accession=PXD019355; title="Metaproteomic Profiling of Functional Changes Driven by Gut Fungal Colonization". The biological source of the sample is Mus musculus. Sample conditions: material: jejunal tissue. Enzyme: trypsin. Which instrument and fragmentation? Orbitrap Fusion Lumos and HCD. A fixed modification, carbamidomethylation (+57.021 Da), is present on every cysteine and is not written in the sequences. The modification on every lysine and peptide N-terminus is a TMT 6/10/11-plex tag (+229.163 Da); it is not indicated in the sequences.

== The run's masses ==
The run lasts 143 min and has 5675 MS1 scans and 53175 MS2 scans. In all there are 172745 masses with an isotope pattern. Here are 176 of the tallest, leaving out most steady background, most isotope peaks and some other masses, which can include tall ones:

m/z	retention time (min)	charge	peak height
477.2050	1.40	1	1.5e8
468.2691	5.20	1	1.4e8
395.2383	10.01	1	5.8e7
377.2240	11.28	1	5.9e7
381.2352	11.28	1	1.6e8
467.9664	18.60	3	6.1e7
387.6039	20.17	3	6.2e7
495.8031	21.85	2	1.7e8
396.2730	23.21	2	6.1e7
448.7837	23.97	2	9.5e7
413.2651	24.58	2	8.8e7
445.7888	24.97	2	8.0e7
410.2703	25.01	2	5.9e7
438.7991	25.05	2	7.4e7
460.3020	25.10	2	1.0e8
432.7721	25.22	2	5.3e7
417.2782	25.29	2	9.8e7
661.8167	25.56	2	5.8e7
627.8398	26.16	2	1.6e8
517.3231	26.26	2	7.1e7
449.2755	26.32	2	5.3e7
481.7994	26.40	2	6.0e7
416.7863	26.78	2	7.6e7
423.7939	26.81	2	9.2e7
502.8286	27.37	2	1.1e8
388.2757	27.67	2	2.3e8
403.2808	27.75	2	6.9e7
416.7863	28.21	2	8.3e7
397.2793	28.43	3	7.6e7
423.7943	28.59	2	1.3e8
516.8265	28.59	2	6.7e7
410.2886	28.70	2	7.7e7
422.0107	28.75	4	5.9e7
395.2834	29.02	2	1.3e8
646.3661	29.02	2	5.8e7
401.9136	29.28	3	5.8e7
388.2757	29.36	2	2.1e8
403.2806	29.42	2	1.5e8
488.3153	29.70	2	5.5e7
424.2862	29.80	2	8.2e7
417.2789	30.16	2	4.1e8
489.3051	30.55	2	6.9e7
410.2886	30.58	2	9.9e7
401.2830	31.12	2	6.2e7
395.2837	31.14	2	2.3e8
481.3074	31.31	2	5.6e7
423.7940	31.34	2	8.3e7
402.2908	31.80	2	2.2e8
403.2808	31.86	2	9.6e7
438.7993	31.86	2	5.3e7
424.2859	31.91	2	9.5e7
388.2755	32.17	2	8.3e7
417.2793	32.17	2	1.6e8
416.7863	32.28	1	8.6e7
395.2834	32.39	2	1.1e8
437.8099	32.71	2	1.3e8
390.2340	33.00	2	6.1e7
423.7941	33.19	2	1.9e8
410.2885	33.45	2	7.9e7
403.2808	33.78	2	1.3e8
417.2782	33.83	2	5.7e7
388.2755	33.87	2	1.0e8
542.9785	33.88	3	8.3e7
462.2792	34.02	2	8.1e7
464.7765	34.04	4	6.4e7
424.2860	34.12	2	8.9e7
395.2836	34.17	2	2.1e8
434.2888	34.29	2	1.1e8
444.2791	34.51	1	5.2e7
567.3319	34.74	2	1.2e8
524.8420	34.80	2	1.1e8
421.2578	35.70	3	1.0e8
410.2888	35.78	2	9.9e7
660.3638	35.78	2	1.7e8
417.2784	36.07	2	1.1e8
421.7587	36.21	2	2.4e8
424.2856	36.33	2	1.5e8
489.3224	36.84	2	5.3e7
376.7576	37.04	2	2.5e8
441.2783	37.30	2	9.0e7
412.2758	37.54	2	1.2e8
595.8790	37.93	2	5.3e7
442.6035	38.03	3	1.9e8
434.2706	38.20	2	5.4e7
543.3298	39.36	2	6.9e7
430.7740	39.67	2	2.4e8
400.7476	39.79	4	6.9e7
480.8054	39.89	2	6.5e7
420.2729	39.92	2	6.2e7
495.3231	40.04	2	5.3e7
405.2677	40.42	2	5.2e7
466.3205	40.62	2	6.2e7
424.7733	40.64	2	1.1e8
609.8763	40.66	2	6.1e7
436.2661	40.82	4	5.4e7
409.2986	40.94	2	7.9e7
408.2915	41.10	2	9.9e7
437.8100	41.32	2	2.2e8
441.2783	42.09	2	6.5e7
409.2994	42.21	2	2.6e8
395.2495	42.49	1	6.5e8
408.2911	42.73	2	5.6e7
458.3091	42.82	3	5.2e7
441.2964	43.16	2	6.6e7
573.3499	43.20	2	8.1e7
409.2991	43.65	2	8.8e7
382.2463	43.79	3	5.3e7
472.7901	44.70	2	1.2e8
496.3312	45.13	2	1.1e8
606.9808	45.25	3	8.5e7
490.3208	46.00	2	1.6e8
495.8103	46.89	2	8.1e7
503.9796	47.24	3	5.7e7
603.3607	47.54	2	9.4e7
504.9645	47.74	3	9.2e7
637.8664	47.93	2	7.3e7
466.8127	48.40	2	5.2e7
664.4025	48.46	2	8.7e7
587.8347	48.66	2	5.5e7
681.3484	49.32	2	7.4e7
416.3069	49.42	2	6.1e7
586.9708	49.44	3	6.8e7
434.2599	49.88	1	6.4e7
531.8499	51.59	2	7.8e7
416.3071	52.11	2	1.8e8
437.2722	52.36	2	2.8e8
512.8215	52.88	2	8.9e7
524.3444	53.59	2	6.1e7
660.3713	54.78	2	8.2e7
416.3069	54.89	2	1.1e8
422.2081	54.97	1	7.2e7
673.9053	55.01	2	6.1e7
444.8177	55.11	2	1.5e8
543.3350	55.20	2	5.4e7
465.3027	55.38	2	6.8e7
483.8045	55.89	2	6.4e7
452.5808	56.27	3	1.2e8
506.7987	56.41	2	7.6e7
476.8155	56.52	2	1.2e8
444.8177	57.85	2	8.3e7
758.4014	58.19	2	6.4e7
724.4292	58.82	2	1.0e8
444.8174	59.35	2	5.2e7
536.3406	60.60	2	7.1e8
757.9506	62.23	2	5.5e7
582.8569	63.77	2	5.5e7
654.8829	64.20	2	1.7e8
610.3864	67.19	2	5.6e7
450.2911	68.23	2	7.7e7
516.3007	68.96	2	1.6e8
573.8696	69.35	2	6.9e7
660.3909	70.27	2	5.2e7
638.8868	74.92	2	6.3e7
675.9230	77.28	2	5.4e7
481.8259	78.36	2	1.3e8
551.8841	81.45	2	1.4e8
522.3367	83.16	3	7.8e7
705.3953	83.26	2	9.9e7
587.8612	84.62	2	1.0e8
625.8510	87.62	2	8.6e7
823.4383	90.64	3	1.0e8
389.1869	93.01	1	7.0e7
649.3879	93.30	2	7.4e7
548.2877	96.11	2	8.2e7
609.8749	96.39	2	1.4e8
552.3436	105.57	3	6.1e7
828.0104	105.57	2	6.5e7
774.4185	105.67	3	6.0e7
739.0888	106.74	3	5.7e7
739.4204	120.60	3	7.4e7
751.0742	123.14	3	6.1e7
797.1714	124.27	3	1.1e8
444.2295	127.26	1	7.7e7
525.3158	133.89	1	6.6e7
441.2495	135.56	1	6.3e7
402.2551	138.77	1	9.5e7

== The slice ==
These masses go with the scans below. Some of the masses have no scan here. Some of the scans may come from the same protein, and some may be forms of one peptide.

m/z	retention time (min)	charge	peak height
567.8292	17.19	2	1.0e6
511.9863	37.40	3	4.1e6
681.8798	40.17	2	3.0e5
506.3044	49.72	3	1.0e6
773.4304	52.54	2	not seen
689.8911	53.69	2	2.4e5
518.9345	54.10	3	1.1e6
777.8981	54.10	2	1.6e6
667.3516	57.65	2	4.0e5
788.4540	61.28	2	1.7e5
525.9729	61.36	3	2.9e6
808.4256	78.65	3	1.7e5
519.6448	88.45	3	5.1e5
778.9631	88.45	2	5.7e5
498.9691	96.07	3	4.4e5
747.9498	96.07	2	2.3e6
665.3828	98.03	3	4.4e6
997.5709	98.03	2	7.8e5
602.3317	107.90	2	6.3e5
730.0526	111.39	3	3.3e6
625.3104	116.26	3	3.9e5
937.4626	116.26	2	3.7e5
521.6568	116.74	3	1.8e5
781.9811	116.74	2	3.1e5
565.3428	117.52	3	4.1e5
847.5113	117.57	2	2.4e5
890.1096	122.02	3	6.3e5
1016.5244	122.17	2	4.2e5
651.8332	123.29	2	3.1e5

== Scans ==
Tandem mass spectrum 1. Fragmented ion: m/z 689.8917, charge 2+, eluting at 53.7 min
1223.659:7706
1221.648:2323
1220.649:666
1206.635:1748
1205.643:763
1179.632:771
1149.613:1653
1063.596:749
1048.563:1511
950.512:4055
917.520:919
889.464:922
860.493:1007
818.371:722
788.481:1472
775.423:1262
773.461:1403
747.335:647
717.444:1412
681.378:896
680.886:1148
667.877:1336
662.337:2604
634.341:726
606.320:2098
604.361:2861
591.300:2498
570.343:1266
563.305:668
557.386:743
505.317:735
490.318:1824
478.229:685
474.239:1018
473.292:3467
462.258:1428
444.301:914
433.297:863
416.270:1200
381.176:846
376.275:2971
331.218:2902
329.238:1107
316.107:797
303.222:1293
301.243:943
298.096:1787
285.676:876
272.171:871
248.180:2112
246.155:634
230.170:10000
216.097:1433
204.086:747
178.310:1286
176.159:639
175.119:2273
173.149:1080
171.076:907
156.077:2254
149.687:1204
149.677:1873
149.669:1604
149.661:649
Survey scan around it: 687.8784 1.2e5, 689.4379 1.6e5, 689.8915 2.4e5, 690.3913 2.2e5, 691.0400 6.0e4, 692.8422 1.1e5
Fragment matches:
ion	m/z
whole tag	230.170
b1+	331.218
y1+	175.119
y6+	606.320
y10+	1048.563
b5+	773.461
a1+	303.222
prec-H2O++	680.886
b6+	860.493
b2+	444.301
prec-NH3++	681.378
b3+	557.386
y2+	246.155
Top hit: TLLTDSATTAR [0.99]

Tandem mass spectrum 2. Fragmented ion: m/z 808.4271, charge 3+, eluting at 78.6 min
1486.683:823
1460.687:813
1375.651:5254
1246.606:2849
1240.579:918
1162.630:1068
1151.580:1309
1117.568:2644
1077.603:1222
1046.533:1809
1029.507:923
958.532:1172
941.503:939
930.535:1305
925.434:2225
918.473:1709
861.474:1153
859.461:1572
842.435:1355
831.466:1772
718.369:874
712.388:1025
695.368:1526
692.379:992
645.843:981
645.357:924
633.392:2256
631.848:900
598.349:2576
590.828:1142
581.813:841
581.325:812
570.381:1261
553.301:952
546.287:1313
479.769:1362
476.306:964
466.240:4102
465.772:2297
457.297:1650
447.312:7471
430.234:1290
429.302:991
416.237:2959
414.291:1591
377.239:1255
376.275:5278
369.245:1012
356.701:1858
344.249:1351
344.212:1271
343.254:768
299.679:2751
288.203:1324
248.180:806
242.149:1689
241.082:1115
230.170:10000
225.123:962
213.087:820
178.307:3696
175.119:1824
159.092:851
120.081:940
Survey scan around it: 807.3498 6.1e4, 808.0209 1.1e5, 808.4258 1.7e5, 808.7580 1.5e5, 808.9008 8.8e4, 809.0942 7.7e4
Fragment matches:
ion	m/z
whole tag	230.170
y2+	447.312
y1+	376.275
b3++	299.679
b3+	598.349
y3+	633.392
b4++	356.701
a5+	831.466
b5+	859.461
b4-NH3+	695.368
b6++	479.769
b5-NH3+	842.435
a6+	930.535
b5++	430.234
b6+	958.532
y5+	861.474
b4+	712.388
y2-H2O+	429.302
b9++	645.843
b7++	553.301
Imm-F	120.081
b6-NH3+	941.503
Imm-W	159.092
b8++	581.813
b3-NH3+	581.325
Top hit: RPDNFVFGQSGAGNNWAK [0.99]

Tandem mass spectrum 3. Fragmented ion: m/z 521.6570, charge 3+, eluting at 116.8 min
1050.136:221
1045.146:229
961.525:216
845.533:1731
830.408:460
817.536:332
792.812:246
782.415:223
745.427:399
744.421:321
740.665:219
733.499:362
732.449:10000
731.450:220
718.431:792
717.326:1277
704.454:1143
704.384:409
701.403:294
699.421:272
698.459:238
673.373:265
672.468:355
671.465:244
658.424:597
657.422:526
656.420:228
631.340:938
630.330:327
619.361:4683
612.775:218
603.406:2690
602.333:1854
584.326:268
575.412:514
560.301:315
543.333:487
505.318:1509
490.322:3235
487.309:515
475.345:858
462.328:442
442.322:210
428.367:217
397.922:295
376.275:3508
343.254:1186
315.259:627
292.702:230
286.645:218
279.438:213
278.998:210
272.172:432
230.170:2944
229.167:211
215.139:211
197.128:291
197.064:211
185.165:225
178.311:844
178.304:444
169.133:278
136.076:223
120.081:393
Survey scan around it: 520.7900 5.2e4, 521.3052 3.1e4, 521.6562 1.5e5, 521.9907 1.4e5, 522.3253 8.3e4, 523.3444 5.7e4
Fragment matches:
ion	m/z
b4+	732.449
y3+	619.361
y1+	376.275
b2+	490.322
whole tag	230.170
b3+	603.406
y3-NH3+	602.333
b5+	845.533
y2+	505.318
b1+	343.254
a4+	704.454
y4+	718.431
a1+	315.259
y2-H2O+	487.309
a3+	575.412
a2+	462.328
Imm-F	120.081
a5+	817.536
y4-NH3+	701.403
Top hit: LFLEIVNEK [0.99]

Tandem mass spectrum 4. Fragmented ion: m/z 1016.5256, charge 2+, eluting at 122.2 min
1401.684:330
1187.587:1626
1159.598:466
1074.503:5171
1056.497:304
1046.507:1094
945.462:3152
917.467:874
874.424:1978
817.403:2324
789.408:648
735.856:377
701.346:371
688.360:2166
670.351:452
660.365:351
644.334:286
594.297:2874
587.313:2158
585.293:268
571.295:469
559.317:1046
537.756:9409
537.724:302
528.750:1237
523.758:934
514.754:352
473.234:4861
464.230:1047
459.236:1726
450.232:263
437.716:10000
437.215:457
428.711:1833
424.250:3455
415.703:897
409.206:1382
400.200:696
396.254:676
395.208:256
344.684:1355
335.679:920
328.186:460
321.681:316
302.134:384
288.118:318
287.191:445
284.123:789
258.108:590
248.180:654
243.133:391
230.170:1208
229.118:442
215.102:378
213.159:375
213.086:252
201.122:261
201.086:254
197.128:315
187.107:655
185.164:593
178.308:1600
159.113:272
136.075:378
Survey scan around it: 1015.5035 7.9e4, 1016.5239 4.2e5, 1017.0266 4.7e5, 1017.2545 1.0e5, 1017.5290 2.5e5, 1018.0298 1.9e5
Fragment matches:
ion	m/z
b8++	537.756
b8+	1074.503
b2+	424.250
b7+	945.462
b9++	594.297
b5+	817.403
b4+	688.360
b3+	587.313
b6+	874.424
b9+	1187.587
b8-H2O++	528.750
whole tag	230.170
a8+	1046.507
a3+	559.317
a7+	917.467
internal VDS-H2O	284.123
a2+	396.254
internal SV	187.107
a5+	789.408
internal LV-CO	185.164
internal EGA	258.108
a9+	1159.598
internal LVD	328.186
b4-H2O+	670.351
b1+	287.191
internal LD	229.118
internal EL	243.133
internal VDS	302.134
Imm-Y	136.075
internal VD	215.102
b12-H2O++	735.856
internal LV	213.159
b11++	701.346
a4+	660.365
b11+	1401.684
internal TEG	288.118
b8-H2O+	1056.497
internal SV-CO	159.113
b9-H2O++	585.293
internal LD-CO	201.122
internal AE	201.086
Top hit: GHYTEGAELVDSVLDVV [0.99]

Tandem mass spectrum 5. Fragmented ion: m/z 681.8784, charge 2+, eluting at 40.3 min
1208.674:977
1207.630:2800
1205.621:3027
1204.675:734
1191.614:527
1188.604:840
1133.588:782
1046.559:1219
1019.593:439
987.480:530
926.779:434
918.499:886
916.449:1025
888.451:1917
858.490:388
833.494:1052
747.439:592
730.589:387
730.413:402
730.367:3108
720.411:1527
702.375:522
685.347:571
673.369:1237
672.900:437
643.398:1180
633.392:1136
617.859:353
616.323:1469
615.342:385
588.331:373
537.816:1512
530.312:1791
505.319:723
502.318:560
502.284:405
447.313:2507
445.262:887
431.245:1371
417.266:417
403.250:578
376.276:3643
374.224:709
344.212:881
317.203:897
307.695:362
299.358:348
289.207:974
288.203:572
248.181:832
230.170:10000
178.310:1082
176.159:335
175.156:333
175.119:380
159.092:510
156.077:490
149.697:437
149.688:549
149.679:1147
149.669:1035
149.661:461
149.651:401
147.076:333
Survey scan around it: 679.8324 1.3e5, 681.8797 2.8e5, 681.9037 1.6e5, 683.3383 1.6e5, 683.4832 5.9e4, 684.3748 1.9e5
Relative to scan 2, the neutral mass is about 1060.52 Da lighter. Recurring here: that scan's y1+, y2+ and y3+.
Fragment matches:
ion	m/z
whole tag	230.170
y1+	376.276
b6+	730.367
y2+	447.313
a7+	888.451
b5+	616.323
y5++	431.245
prec-NH3++	673.369
y8+	1046.559
y3+	633.392
b7+	916.449
a1+	289.207
b1+	317.203
b3+	445.262
y6+	918.499
b2+	374.224
y4+	747.439
b8+	987.480
a6+	702.375
Imm-W	159.092
a3+	417.266
b4+	502.284
y4-NH3+	730.413
a5+	588.331
Top hit: SGAGNNWAK [0.99]

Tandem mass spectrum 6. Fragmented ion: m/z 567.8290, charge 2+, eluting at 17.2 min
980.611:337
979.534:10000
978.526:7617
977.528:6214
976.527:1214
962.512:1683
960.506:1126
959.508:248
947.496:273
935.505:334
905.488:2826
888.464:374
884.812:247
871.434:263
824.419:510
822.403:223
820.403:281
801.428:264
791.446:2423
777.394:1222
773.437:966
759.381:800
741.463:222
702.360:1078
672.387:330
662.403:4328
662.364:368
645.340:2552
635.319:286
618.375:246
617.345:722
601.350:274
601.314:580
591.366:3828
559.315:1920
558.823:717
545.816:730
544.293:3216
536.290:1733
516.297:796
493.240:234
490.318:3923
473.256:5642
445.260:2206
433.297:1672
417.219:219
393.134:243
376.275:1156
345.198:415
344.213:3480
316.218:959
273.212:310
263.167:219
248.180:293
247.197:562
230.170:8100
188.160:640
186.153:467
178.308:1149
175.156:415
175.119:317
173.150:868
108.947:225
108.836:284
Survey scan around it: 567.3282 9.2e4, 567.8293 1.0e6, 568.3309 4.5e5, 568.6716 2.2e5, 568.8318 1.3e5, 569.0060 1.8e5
Fragment matches:
ion	m/z
whole tag	230.170
b2+	473.256
y5+	662.403
y3+	490.318
y4+	591.366
b1+	344.213
b3+	544.293
b4+	645.340
y6+	791.446
a2+	445.260
prec-NH3++	559.315
y2+	433.297
y1+	376.275
b5+	702.360
y6-H2O+	773.437
a1+	316.218
b6+	759.381
a3+	516.297
a4+	617.345
prec-H2O++	558.823
Top hit: NEATGGK [0.99]

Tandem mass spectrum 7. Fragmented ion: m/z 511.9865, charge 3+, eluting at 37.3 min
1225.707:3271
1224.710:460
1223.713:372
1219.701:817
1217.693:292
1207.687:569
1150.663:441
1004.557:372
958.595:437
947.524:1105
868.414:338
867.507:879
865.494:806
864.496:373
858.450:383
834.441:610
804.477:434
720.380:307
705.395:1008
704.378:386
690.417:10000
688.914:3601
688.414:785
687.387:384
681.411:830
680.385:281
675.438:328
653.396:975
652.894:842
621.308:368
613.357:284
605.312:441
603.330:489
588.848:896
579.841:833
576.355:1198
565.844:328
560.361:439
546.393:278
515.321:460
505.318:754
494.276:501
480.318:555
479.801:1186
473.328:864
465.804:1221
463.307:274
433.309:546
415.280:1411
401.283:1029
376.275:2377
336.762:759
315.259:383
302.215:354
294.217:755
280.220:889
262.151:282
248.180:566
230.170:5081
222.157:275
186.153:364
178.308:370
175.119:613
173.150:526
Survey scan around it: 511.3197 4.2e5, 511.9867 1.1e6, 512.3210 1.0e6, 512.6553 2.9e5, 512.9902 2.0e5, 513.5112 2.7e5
Fragment matches:
ion	m/z
whole tag	230.170
y1+	376.275
b3++	415.280
y3+	576.355
b4++	479.801
y4+	705.395
b6++	579.841
y2+	505.318
b5++	515.321
b4+	958.595
y4-H2O+	687.387
Top hit: EKIEAEK [0.30]; LKEEAEK [0.25]; something else [0.45]
The fragments do not clearly separate these candidates.

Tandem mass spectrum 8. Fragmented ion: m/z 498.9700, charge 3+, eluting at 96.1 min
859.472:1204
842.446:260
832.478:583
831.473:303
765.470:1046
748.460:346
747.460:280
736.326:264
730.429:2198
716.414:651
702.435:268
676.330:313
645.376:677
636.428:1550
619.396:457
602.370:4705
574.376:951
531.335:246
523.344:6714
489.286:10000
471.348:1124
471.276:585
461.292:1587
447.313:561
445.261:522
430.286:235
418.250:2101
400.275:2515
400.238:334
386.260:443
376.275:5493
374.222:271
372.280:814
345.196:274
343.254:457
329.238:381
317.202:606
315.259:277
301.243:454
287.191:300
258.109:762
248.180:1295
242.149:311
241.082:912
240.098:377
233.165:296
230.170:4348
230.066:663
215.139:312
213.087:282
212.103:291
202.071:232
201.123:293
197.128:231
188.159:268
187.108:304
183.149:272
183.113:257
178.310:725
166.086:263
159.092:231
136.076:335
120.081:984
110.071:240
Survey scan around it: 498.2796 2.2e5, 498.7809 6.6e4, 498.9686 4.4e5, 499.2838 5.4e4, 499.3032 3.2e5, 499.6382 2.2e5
Fragment matches:
ion	m/z
b3+	489.286
y2+	523.344
y1+	376.275
b4+	602.370
whole tag	230.170
b5+	730.429
b2+	418.250
a3+	461.292
y3+	636.428
b6+	859.472
y4+	765.470
Imm-F	120.081
a4+	574.376
internal QE	258.109
b1+	317.202
b3-H2O+	471.276
y3-NH3+	619.396
internal QE-H2O	240.098
b2-H2O+	400.238
internal IQ	242.149
a6+	831.473
y4-H2O+	747.460
a5+	702.435
b6-NH3+	842.446
Top hit: STAIQELFK [0.99]

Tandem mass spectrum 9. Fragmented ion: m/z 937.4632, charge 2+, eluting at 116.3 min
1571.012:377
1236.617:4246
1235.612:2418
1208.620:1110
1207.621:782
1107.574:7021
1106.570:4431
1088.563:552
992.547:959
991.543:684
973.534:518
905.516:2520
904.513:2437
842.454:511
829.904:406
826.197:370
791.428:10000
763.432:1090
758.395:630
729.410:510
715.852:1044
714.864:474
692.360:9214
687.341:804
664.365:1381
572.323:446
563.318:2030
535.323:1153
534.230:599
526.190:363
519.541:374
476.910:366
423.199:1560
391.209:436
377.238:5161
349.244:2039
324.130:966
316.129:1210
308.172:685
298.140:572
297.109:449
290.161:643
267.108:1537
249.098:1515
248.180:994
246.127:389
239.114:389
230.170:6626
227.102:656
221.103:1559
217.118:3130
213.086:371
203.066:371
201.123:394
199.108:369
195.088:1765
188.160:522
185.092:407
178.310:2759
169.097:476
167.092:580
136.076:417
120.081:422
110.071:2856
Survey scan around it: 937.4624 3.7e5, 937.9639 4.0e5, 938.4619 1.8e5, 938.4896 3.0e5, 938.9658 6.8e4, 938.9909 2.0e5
Fragment matches:
ion	m/z
b4+	791.428
b3+	692.360
whole tag	230.170
b1+	377.238
b7+	1106.570
y2+	217.118
Imm-H	110.071
b5+ 13C	905.516
b5+	904.513
b8+	1235.612
a1+	349.244
b2+	563.318
internal HG	195.088
internal HGID	423.199
internal EH	267.108
internal EH-H2O	249.098
a3+	664.365
internal WE	316.129
a2+	535.323
a8+ 13C	1208.620
a4+	763.432
internal EHG	324.130
a8+	1207.621
internal HGI	308.172
b6+	991.543
internal HG-CO	167.092
b7-H2O+	1088.563
b6-H2O+	973.534
Imm-F	120.081
internal DP-CO	185.092
internal IS	201.123
internal EH-CO	239.114
internal SD	203.066
internal DP	213.086
y2-H2O+	199.108
Top hit: FWEVISDEHGIDPT [0.99]

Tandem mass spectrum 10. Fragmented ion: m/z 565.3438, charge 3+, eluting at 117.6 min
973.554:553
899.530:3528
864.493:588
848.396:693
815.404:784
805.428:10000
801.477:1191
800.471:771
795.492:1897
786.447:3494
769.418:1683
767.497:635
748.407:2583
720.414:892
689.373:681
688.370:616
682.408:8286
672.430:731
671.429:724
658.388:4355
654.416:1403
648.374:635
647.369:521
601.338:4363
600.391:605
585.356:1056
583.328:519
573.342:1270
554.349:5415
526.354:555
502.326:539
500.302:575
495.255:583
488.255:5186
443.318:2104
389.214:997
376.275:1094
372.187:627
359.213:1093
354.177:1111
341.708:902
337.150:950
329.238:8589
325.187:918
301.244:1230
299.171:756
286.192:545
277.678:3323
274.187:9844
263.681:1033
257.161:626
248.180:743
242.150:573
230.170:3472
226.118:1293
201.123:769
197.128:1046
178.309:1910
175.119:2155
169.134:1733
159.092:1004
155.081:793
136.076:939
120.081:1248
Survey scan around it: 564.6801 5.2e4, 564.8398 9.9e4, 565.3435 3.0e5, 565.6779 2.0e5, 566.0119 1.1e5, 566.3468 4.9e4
Fragment matches:
ion	m/z
y2+	274.187
b1+	329.238
b4+	682.408
b3+	554.349
y6+	658.388
y8+	899.530
y7+	786.447
whole tag	230.170
y1+	175.119
b5+	795.492
y7-NH3+	769.418
a4+	654.416
internal PQ	226.118
a1+	301.244
internal PQQ	354.177
y3+	389.214
internal LQG	299.171
a5+	767.497
y3-NH3+	372.187
y2-NH3+	257.161
internal QI	242.150
a3+	526.354
Top hit: VPQQILQGLVDVR [0.99]

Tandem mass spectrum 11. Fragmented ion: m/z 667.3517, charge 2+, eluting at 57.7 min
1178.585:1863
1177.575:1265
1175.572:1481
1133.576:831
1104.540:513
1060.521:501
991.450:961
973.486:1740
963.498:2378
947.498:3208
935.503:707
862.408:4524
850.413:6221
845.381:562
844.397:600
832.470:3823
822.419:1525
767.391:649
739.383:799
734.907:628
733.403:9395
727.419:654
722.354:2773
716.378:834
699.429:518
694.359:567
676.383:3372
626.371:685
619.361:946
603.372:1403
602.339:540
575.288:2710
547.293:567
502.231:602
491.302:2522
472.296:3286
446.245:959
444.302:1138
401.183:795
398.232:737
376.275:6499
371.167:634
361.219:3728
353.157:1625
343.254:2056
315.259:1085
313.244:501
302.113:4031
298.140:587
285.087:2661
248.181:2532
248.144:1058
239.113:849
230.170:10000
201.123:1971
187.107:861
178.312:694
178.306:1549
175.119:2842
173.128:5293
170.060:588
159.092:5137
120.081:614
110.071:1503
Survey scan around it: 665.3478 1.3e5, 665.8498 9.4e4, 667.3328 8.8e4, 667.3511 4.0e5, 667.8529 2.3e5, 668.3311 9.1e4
Fragment matches:
ion	m/z
whole tag	230.170
y8+	862.408
y3+	361.219
b2+	472.296
y1+	175.119
b1+	343.254
b7+	973.486
a2+	444.302
a1+	315.259
y9+	991.450
b4+	626.371
b5+	727.419
y8-H2O+	844.397
y8-NH3+	845.381
b8+	1060.521
Top hit: LEPGTMDSVR [0.99]

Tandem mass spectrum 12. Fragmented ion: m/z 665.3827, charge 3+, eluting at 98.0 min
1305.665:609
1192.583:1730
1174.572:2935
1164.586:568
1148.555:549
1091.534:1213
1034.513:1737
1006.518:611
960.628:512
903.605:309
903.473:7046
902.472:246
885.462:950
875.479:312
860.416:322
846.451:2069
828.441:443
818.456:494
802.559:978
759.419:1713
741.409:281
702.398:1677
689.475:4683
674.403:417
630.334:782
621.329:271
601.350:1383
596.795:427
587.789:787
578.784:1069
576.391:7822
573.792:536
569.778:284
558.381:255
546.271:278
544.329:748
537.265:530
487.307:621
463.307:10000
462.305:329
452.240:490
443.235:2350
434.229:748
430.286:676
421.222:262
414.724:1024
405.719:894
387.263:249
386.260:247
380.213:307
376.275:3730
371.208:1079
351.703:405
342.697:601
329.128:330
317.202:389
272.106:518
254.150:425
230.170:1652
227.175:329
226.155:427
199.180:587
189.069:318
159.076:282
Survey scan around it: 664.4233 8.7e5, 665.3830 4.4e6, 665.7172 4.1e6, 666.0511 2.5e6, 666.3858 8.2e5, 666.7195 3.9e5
Fragment matches:
ion	m/z
y2+	463.307
y3+	576.391
b9+	903.473
y4+	689.475
y1+	376.275
b12-H2O+	1174.572
b8+	846.451
b10+	1034.513
b12+	1192.583
b7+	759.419
b6+	702.398
whole tag	230.170
b5+	601.350
b11+	1091.534
y5+	802.559
b9-H2O+	885.462
b4+	544.329
b2+	430.286
b3+	487.307
a10+	1006.518
b13+	1305.665
internal LL-CO	199.180
a12+	1164.586
y7+	960.628
a8+	818.456
b8-H2O+	828.441
a6+	674.403
b1+	317.202
internal LL	227.175
internal GM	189.069
a9+	875.479
y6+	903.605
internal GT	159.076
b7-H2O+	741.409
y3-H2O+	558.381
Top hit: SLGGGTGSGMGTLLISK [0.99]

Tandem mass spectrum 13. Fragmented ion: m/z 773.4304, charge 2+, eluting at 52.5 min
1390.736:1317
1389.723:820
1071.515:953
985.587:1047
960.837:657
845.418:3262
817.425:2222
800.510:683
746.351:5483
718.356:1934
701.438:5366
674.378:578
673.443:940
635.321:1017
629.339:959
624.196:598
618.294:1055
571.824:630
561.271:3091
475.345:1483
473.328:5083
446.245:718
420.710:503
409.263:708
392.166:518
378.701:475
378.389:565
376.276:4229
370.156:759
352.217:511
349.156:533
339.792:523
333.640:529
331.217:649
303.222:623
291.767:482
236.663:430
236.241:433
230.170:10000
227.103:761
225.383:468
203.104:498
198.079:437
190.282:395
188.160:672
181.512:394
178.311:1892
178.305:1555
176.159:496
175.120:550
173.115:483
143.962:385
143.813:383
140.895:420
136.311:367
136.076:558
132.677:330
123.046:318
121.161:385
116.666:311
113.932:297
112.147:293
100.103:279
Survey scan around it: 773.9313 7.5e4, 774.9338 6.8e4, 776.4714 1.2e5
Fragment matches:
ion	m/z
whole tag	230.170
b5+	746.351
y4+	701.438
y1+	376.276
b6+	845.418
b3+	561.271
a6+	817.425
a5+	718.356
y2+	475.345
b4+	618.294
y7+	985.587
b8+	1071.515
b2+	446.245
y5+	800.510
b1+	331.217
a1+	303.222
Top hit: TDDGQVPEVK [0.99]

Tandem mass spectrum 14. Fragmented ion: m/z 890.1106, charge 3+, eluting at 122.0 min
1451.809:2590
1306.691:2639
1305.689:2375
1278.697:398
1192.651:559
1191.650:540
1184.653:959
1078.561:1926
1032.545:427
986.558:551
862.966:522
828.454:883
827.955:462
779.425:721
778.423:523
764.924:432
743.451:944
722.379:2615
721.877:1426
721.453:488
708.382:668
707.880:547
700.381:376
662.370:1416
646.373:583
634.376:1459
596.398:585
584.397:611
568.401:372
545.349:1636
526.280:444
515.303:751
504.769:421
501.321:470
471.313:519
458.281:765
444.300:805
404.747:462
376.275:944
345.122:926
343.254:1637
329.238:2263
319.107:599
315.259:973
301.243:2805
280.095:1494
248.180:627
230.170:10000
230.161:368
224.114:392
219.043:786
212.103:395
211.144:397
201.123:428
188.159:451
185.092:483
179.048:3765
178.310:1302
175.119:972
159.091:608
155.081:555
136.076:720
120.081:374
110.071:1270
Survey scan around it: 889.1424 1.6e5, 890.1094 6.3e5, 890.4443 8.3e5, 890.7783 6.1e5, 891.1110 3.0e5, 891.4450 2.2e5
Fragment matches:
ion	m/z
whole tag	230.170
y1+	179.048
b10+ 13C	1306.691
b10+	1305.689
b8+	1078.561
b1+	343.254
b3+	545.349
y2+	280.095
b11++	721.877
Imm-H	110.071
a1+	315.259
b5+	743.451
b13++ 13C	828.454
b2+	444.300
Imm-Y	136.076
b9+ 13C	1192.651
b9+	1191.650
b12++	778.423
b13++	827.955
Top hit: LTTPTYGDLNHLVSATMSGVTTC [0.99]

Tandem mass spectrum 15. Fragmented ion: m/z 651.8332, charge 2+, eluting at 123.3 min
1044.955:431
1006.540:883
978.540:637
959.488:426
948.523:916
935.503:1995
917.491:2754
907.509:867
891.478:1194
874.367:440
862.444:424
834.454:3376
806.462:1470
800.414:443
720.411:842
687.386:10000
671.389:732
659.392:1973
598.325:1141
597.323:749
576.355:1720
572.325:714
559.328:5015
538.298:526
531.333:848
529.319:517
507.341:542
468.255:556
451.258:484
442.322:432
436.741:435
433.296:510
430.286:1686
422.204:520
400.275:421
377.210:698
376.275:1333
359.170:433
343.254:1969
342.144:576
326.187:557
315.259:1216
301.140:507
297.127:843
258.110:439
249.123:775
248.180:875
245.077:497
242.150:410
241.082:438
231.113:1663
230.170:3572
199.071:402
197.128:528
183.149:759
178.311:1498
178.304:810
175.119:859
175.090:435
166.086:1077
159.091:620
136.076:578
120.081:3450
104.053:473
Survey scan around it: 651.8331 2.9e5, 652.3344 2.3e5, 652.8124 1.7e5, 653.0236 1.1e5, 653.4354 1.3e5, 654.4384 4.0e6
Fragment matches:
ion	m/z
b4+	687.386
b3+	559.328
whole tag	230.170
Imm-F	120.081
b5+	834.454
b6-H2O+	917.491
b6+	935.503
a4+	659.392
b1+	343.254
b2+	430.286
internal FT-H2O	231.113
a5+	806.462
a1+	315.259
y1+	166.086
b7+	1006.540
a6+	907.509
a3+	531.333
y2+	297.127
internal FT	249.123
a7+	978.540
Imm-M	104.053
internal EQ	258.110
Top hit: ISEQFTAMF [0.99]

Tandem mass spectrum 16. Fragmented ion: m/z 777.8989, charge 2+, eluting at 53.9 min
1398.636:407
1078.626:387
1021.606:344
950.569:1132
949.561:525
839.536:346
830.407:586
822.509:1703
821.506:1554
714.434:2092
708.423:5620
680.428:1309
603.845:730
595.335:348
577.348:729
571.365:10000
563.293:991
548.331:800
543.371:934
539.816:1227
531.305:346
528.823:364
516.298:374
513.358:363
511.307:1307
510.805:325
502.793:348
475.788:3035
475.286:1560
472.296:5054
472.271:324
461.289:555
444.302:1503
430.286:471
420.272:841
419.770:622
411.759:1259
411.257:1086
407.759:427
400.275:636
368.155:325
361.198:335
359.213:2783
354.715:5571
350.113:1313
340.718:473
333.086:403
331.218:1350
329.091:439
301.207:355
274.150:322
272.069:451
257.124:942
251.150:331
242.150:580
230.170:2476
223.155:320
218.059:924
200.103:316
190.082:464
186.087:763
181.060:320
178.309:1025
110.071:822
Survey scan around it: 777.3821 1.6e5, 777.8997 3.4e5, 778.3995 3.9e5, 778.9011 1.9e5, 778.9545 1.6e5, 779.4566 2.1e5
Fragment matches:
ion	m/z
b3+	571.365
b4+	708.423
b2+	472.296
b1+	359.213
whole tag	230.170
b6++	475.286
b5+	821.506
a2+	444.302
a1+	331.218
y3+	350.113
a4+	680.428
internal QAG	257.124
a3+	543.371
internal CG	218.059
Imm-H	110.071
internal GQ	186.087
internal IQ	242.150
b6+	949.561
y2+	190.082
y3-NH3+	333.086
internal HI	251.150
b7++	510.805
internal HI-CO	223.155
internal QA	200.103
Top hit: EIVHIQAGQCGN [0.50]; EIVHLQAGQCGN [0.50]
The I/L forms fit the peaks equally well.

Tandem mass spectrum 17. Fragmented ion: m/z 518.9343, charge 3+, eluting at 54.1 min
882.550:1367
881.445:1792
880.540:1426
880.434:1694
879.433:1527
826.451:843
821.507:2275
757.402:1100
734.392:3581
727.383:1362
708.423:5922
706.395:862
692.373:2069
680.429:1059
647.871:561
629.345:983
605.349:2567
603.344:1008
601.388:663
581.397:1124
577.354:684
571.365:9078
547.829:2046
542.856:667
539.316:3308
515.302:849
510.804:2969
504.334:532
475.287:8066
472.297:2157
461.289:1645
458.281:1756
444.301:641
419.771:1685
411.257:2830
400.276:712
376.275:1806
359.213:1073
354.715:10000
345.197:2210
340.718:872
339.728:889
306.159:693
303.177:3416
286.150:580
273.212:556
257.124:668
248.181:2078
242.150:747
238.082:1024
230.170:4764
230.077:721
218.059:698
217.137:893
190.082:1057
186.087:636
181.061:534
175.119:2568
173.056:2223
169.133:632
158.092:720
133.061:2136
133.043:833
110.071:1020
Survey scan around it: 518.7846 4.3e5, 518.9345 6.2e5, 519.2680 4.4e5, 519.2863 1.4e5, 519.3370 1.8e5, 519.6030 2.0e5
Fragment matches:
ion	m/z
b4++	354.715
b3+	571.365
b6++	475.287
b4+	708.423
whole tag	230.170
b8++	539.316
b7++	510.804
b5++	411.257
b5+	821.507
y2-NH3+	173.056
b2+	472.297
y1+	133.061
b1+	359.213
a4+	680.429
y2+	190.082
Imm-H	110.071
b9++	603.344
Imm-C(cam)	133.043
internal IQ	242.150
internal GQ-CO	158.092
internal CG	218.059
internal QAG	257.124
a2+	444.301
internal GQ	186.087
Top hit: EIVHIQAGQCGN [0.50]; EIVHLQAGQCGN [0.50]
The I/L forms fit the peaks equally well.

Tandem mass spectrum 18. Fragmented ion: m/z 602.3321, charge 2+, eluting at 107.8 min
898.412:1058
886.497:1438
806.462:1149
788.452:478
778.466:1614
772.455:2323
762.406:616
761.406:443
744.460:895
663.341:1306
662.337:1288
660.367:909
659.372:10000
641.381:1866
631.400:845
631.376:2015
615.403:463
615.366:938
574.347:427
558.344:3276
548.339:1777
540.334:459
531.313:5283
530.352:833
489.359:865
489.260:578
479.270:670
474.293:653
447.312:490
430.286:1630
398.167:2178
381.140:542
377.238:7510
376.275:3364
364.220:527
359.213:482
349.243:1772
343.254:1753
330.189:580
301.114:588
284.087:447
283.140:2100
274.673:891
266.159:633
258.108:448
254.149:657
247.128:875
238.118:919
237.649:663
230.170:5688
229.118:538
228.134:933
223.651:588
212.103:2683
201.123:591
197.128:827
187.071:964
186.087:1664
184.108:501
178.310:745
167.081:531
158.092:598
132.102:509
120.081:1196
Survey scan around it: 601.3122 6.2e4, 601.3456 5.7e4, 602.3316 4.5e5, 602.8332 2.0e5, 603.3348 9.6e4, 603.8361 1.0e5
Fragment matches:
ion	m/z
b4+	659.372
b1+	377.238
whole tag	230.170
b3+	531.313
b5+	772.455
internal PGQ	283.140
a4+	631.376
a1+	349.243
b6+	886.497
Imm-F	120.081
a5+	744.460
y2+	247.128
b2+	474.293
internal NAD	301.114
y2-H2O+	229.118
y1+	132.102
Top hit: FPGQLNADL [0.99]

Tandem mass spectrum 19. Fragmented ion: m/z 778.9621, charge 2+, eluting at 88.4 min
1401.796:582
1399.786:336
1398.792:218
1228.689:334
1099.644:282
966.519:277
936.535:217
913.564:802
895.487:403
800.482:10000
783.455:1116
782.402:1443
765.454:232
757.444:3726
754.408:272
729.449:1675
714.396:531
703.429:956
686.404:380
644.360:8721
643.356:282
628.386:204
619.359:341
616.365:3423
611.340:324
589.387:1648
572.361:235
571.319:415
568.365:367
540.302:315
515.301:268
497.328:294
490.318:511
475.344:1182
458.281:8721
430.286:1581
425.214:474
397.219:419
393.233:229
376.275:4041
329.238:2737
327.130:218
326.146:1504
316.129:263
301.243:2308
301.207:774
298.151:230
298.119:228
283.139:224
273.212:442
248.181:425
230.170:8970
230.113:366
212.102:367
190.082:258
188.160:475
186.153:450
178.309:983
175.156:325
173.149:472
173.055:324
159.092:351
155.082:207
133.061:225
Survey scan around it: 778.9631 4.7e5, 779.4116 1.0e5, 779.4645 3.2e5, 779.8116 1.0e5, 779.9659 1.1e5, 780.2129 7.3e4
Fragment matches:
ion	m/z
y5+	800.482
whole tag	230.170
b2+	458.281
b3+	644.360
y1+	376.275
b4+	757.444
a3+	616.365
b1+	329.238
a1+	301.243
a4+	729.449
y3+	589.387
a2+	430.286
internal PNN	326.146
y2+	475.344
y5-NH3+	783.455
y4+	703.429
y6+	913.564
internal PNNV	425.214
y4-NH3+	686.404
internal PN	212.102
Imm-W	159.092
y8+	1228.689
y7+	1099.644
internal EW	316.129
y3-NH3+	572.361
internal EW-H2O	298.119
Top hit: VEWIPNNVK [0.99]

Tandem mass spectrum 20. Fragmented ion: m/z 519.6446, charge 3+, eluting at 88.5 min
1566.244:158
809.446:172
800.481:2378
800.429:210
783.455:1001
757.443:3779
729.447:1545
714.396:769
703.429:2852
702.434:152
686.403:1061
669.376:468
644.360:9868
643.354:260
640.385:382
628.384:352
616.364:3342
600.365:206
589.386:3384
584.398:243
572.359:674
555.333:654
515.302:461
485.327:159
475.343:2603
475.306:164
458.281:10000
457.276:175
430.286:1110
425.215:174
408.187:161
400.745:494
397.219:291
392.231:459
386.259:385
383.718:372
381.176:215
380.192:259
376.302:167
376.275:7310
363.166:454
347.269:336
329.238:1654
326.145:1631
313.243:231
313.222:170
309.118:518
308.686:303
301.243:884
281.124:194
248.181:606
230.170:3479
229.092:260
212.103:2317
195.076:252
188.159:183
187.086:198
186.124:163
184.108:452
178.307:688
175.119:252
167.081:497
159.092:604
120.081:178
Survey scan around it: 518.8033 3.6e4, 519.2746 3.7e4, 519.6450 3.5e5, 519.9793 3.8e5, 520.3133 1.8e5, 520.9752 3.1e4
The same neutral mass as scan 19, at another charge and at about the same time. Recurring here: that scan's b2+, b3+, b4+, y1+, y2+, y3+, y4+ and y5+.
Fragment matches:
ion	m/z
b2+	458.281
b3+	644.360
y1+	376.275
b4+	757.443
whole tag	230.170
y3+	589.386
a3+	616.364
y4+	703.429
y2+	475.343
y5+	800.481
internal PN	212.103
b1+	329.238
internal PNN	326.145
a4+	729.447
a2+	430.286
y4-NH3+	686.403
y5-NH3+	783.455
a1+	301.243
y3-NH3+	572.359
Imm-W	159.092
y5++	400.745
y5-NH3++	392.231
internal PN-CO	184.108
internal NN	229.092
internal PNNV	425.215
Top hit: VEWIPNNVK [0.99]

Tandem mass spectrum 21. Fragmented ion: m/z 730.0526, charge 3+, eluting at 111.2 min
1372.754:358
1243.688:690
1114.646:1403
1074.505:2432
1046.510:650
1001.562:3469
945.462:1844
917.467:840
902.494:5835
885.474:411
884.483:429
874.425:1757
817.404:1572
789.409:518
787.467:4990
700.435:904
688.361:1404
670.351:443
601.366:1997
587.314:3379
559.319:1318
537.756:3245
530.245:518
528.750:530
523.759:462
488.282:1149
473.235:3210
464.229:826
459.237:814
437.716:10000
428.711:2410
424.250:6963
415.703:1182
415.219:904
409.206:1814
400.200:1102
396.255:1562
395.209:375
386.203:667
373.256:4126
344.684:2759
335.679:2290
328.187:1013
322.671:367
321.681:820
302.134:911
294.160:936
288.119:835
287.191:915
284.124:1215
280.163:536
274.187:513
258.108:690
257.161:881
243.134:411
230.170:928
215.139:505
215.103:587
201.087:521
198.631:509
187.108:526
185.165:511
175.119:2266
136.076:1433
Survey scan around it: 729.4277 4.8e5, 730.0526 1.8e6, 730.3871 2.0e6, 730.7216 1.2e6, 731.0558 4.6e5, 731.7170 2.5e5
Against scan 4, the neutral mass is about 156.10 Da heavier. Shared peaks include scan 4's b2+, b3+, b4+, b5+, b6+, b7+, b8+ and b8++.
Fragment matches:
ion	m/z
b6++	437.716
b2+	424.250
y8+	902.494
y7+	787.467
y3+	373.256
y9+	1001.562
b3+	587.314
b8++	537.756
b7++	473.235
b4++	344.684
b8+	1074.505
b6-H2O++	428.711
b4-H2O++	335.679
y1+	175.119
y5+	601.366
b7+	945.462
b5++	409.206
b6+	874.425
b5+	817.404
a2+	396.255
Imm-Y	136.076
b4+	688.361
y10+	1114.646
a3+	559.319
internal VDS-H2O	284.124
y4+	488.282
b5-H2O++	400.200
internal LVD	328.187
b3++	294.160
whole tag	230.170
b1+	287.191
internal VDS	302.134
internal LVDS	415.219
y6+	700.435
y2-NH3+	257.161
a7+	917.467
internal TEG	288.119
b7-H2O++	464.229
y11+	1243.688
internal EGA	258.108
a8+	1046.510
internal VD	215.103
b8-H2O++	528.750
internal SV	187.108
internal AE	201.087
a5+	789.409
y2+	274.187
internal EL-CO	215.139
b4-H2O+	670.351
y8-H2O+	884.483
y8-NH3+	885.474
internal EL	243.134
Top hit: GHYTEGAELVDSVLDVVR [0.99]

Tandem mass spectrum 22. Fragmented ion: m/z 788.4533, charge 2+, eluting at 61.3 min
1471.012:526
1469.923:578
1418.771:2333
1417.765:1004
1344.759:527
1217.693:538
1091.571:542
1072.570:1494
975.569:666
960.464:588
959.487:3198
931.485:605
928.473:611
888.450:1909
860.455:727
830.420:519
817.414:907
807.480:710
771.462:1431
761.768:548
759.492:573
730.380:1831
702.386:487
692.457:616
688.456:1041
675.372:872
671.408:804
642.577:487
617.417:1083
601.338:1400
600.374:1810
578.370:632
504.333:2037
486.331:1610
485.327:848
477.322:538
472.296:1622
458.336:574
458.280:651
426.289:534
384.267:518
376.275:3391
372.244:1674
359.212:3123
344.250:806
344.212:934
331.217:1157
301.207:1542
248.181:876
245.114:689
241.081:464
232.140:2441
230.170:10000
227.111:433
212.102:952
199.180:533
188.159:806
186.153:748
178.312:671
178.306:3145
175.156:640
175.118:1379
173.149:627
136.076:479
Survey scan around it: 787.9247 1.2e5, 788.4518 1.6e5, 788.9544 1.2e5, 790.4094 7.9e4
Fragment matches:
ion	m/z
whole tag	230.170
y1+	376.275
b7+	959.487
b1+	359.212
y2+	504.333
b6+	888.450
b4+	730.380
b2+	472.296
b8+	1072.570
b3+	601.338
a1+	331.217
y3+	617.417
y4+	688.456
b5+	817.414
a6+	860.455
y7+	975.569
y5+	759.492
y9+	1217.693
a4+	702.386
Top hit: ELEESAAIQK [0.99]

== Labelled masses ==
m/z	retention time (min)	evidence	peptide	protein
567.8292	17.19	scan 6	NEATGGK	Tubb5 (or a close relative)
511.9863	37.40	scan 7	EKIEAEK (only a guess)	-
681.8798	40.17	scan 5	SGAGNNWAK	Tubb5 (or a close relative)
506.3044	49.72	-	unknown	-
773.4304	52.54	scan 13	TDDGQVPEVK	Apmap
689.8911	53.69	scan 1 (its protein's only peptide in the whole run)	TLLTDSATTAR	Myo7a (rests on one peptide)
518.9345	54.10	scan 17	EIVHIQAGQCGN (I or L uncertain)	Tubb5 (or a close relative)
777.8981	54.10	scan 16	EIVHIQAGQCGN (I or L uncertain)	Tubb5 (or a close relative)
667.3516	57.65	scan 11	LEPGTMDSVR	Tubb5 (or a close relative)
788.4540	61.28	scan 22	ELEESAAIQK	Abhd6
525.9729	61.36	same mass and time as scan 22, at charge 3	ELEESAAIQK	Abhd6
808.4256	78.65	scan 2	RPDNFVFGQSGAGNNWAK	Tubb5 (or a close relative)
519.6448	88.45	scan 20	VEWIPNNVK	Tubb5 (or a close relative)
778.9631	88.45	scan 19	VEWIPNNVK	Tubb5 (or a close relative)
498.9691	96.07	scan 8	STAIQELFK	Tubb5 (or a close relative)
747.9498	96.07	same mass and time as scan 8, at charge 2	STAIQELFK	Tubb5 (or a close relative)
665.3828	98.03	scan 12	SLGGGTGSGMGTLLISK	Tubb5 (or a close relative)
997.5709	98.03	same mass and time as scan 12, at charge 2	SLGGGTGSGMGTLLISK	Tubb5 (or a close relative)
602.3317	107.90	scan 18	FPGQLNADL	Tubb5 (or a close relative)
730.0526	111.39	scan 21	GHYTEGAELVDSVLDVVR	Tubb5 (or a close relative)
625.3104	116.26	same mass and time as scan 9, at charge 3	FWEVISDEHGIDPT	Tubb5 (or a close relative)
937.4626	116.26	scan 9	FWEVISDEHGIDPT	Tubb5 (or a close relative)
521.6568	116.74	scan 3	LFLEIVNEK	Abhd6
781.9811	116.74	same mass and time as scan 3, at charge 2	LFLEIVNEK	Abhd6
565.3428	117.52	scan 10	VPQQILQGLVDVR	Abhd6
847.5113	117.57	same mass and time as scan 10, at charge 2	VPQQILQGLVDVR	Abhd6
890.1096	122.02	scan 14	LTTPTYGDLNHLVSATMSGVTTC	Tubb5 (or a close relative)
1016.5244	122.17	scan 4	GHYTEGAELVDSVLDVV	Tubb5 (or a close relative)
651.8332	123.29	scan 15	ISEQFTAMF	Tubb5 (or a close relative)

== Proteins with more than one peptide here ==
- Scans 2, 4, 5, 6, 8, 9, 11, 12, 14, 15, 16, 17, 18, 19, 20 and 21: 14 peptides of Tubulin beta-5 chain (Tubb5, P99024). These scans cover residues 3-14, 20-33, 52-58, 68-77, 86-121, 138-154, 217-239, 242-250, 342-350, 371-379 and 381-389 of its 444 residues. Each could also come from a close relative.
- Scans 3, 10 and 22: 3 peptides of Monoacylglycerol lipase ABHD6 (Abhd6, Q8R2Y0). These scans cover residues 190-199, 224-236 and 246-254 of its 336 residues.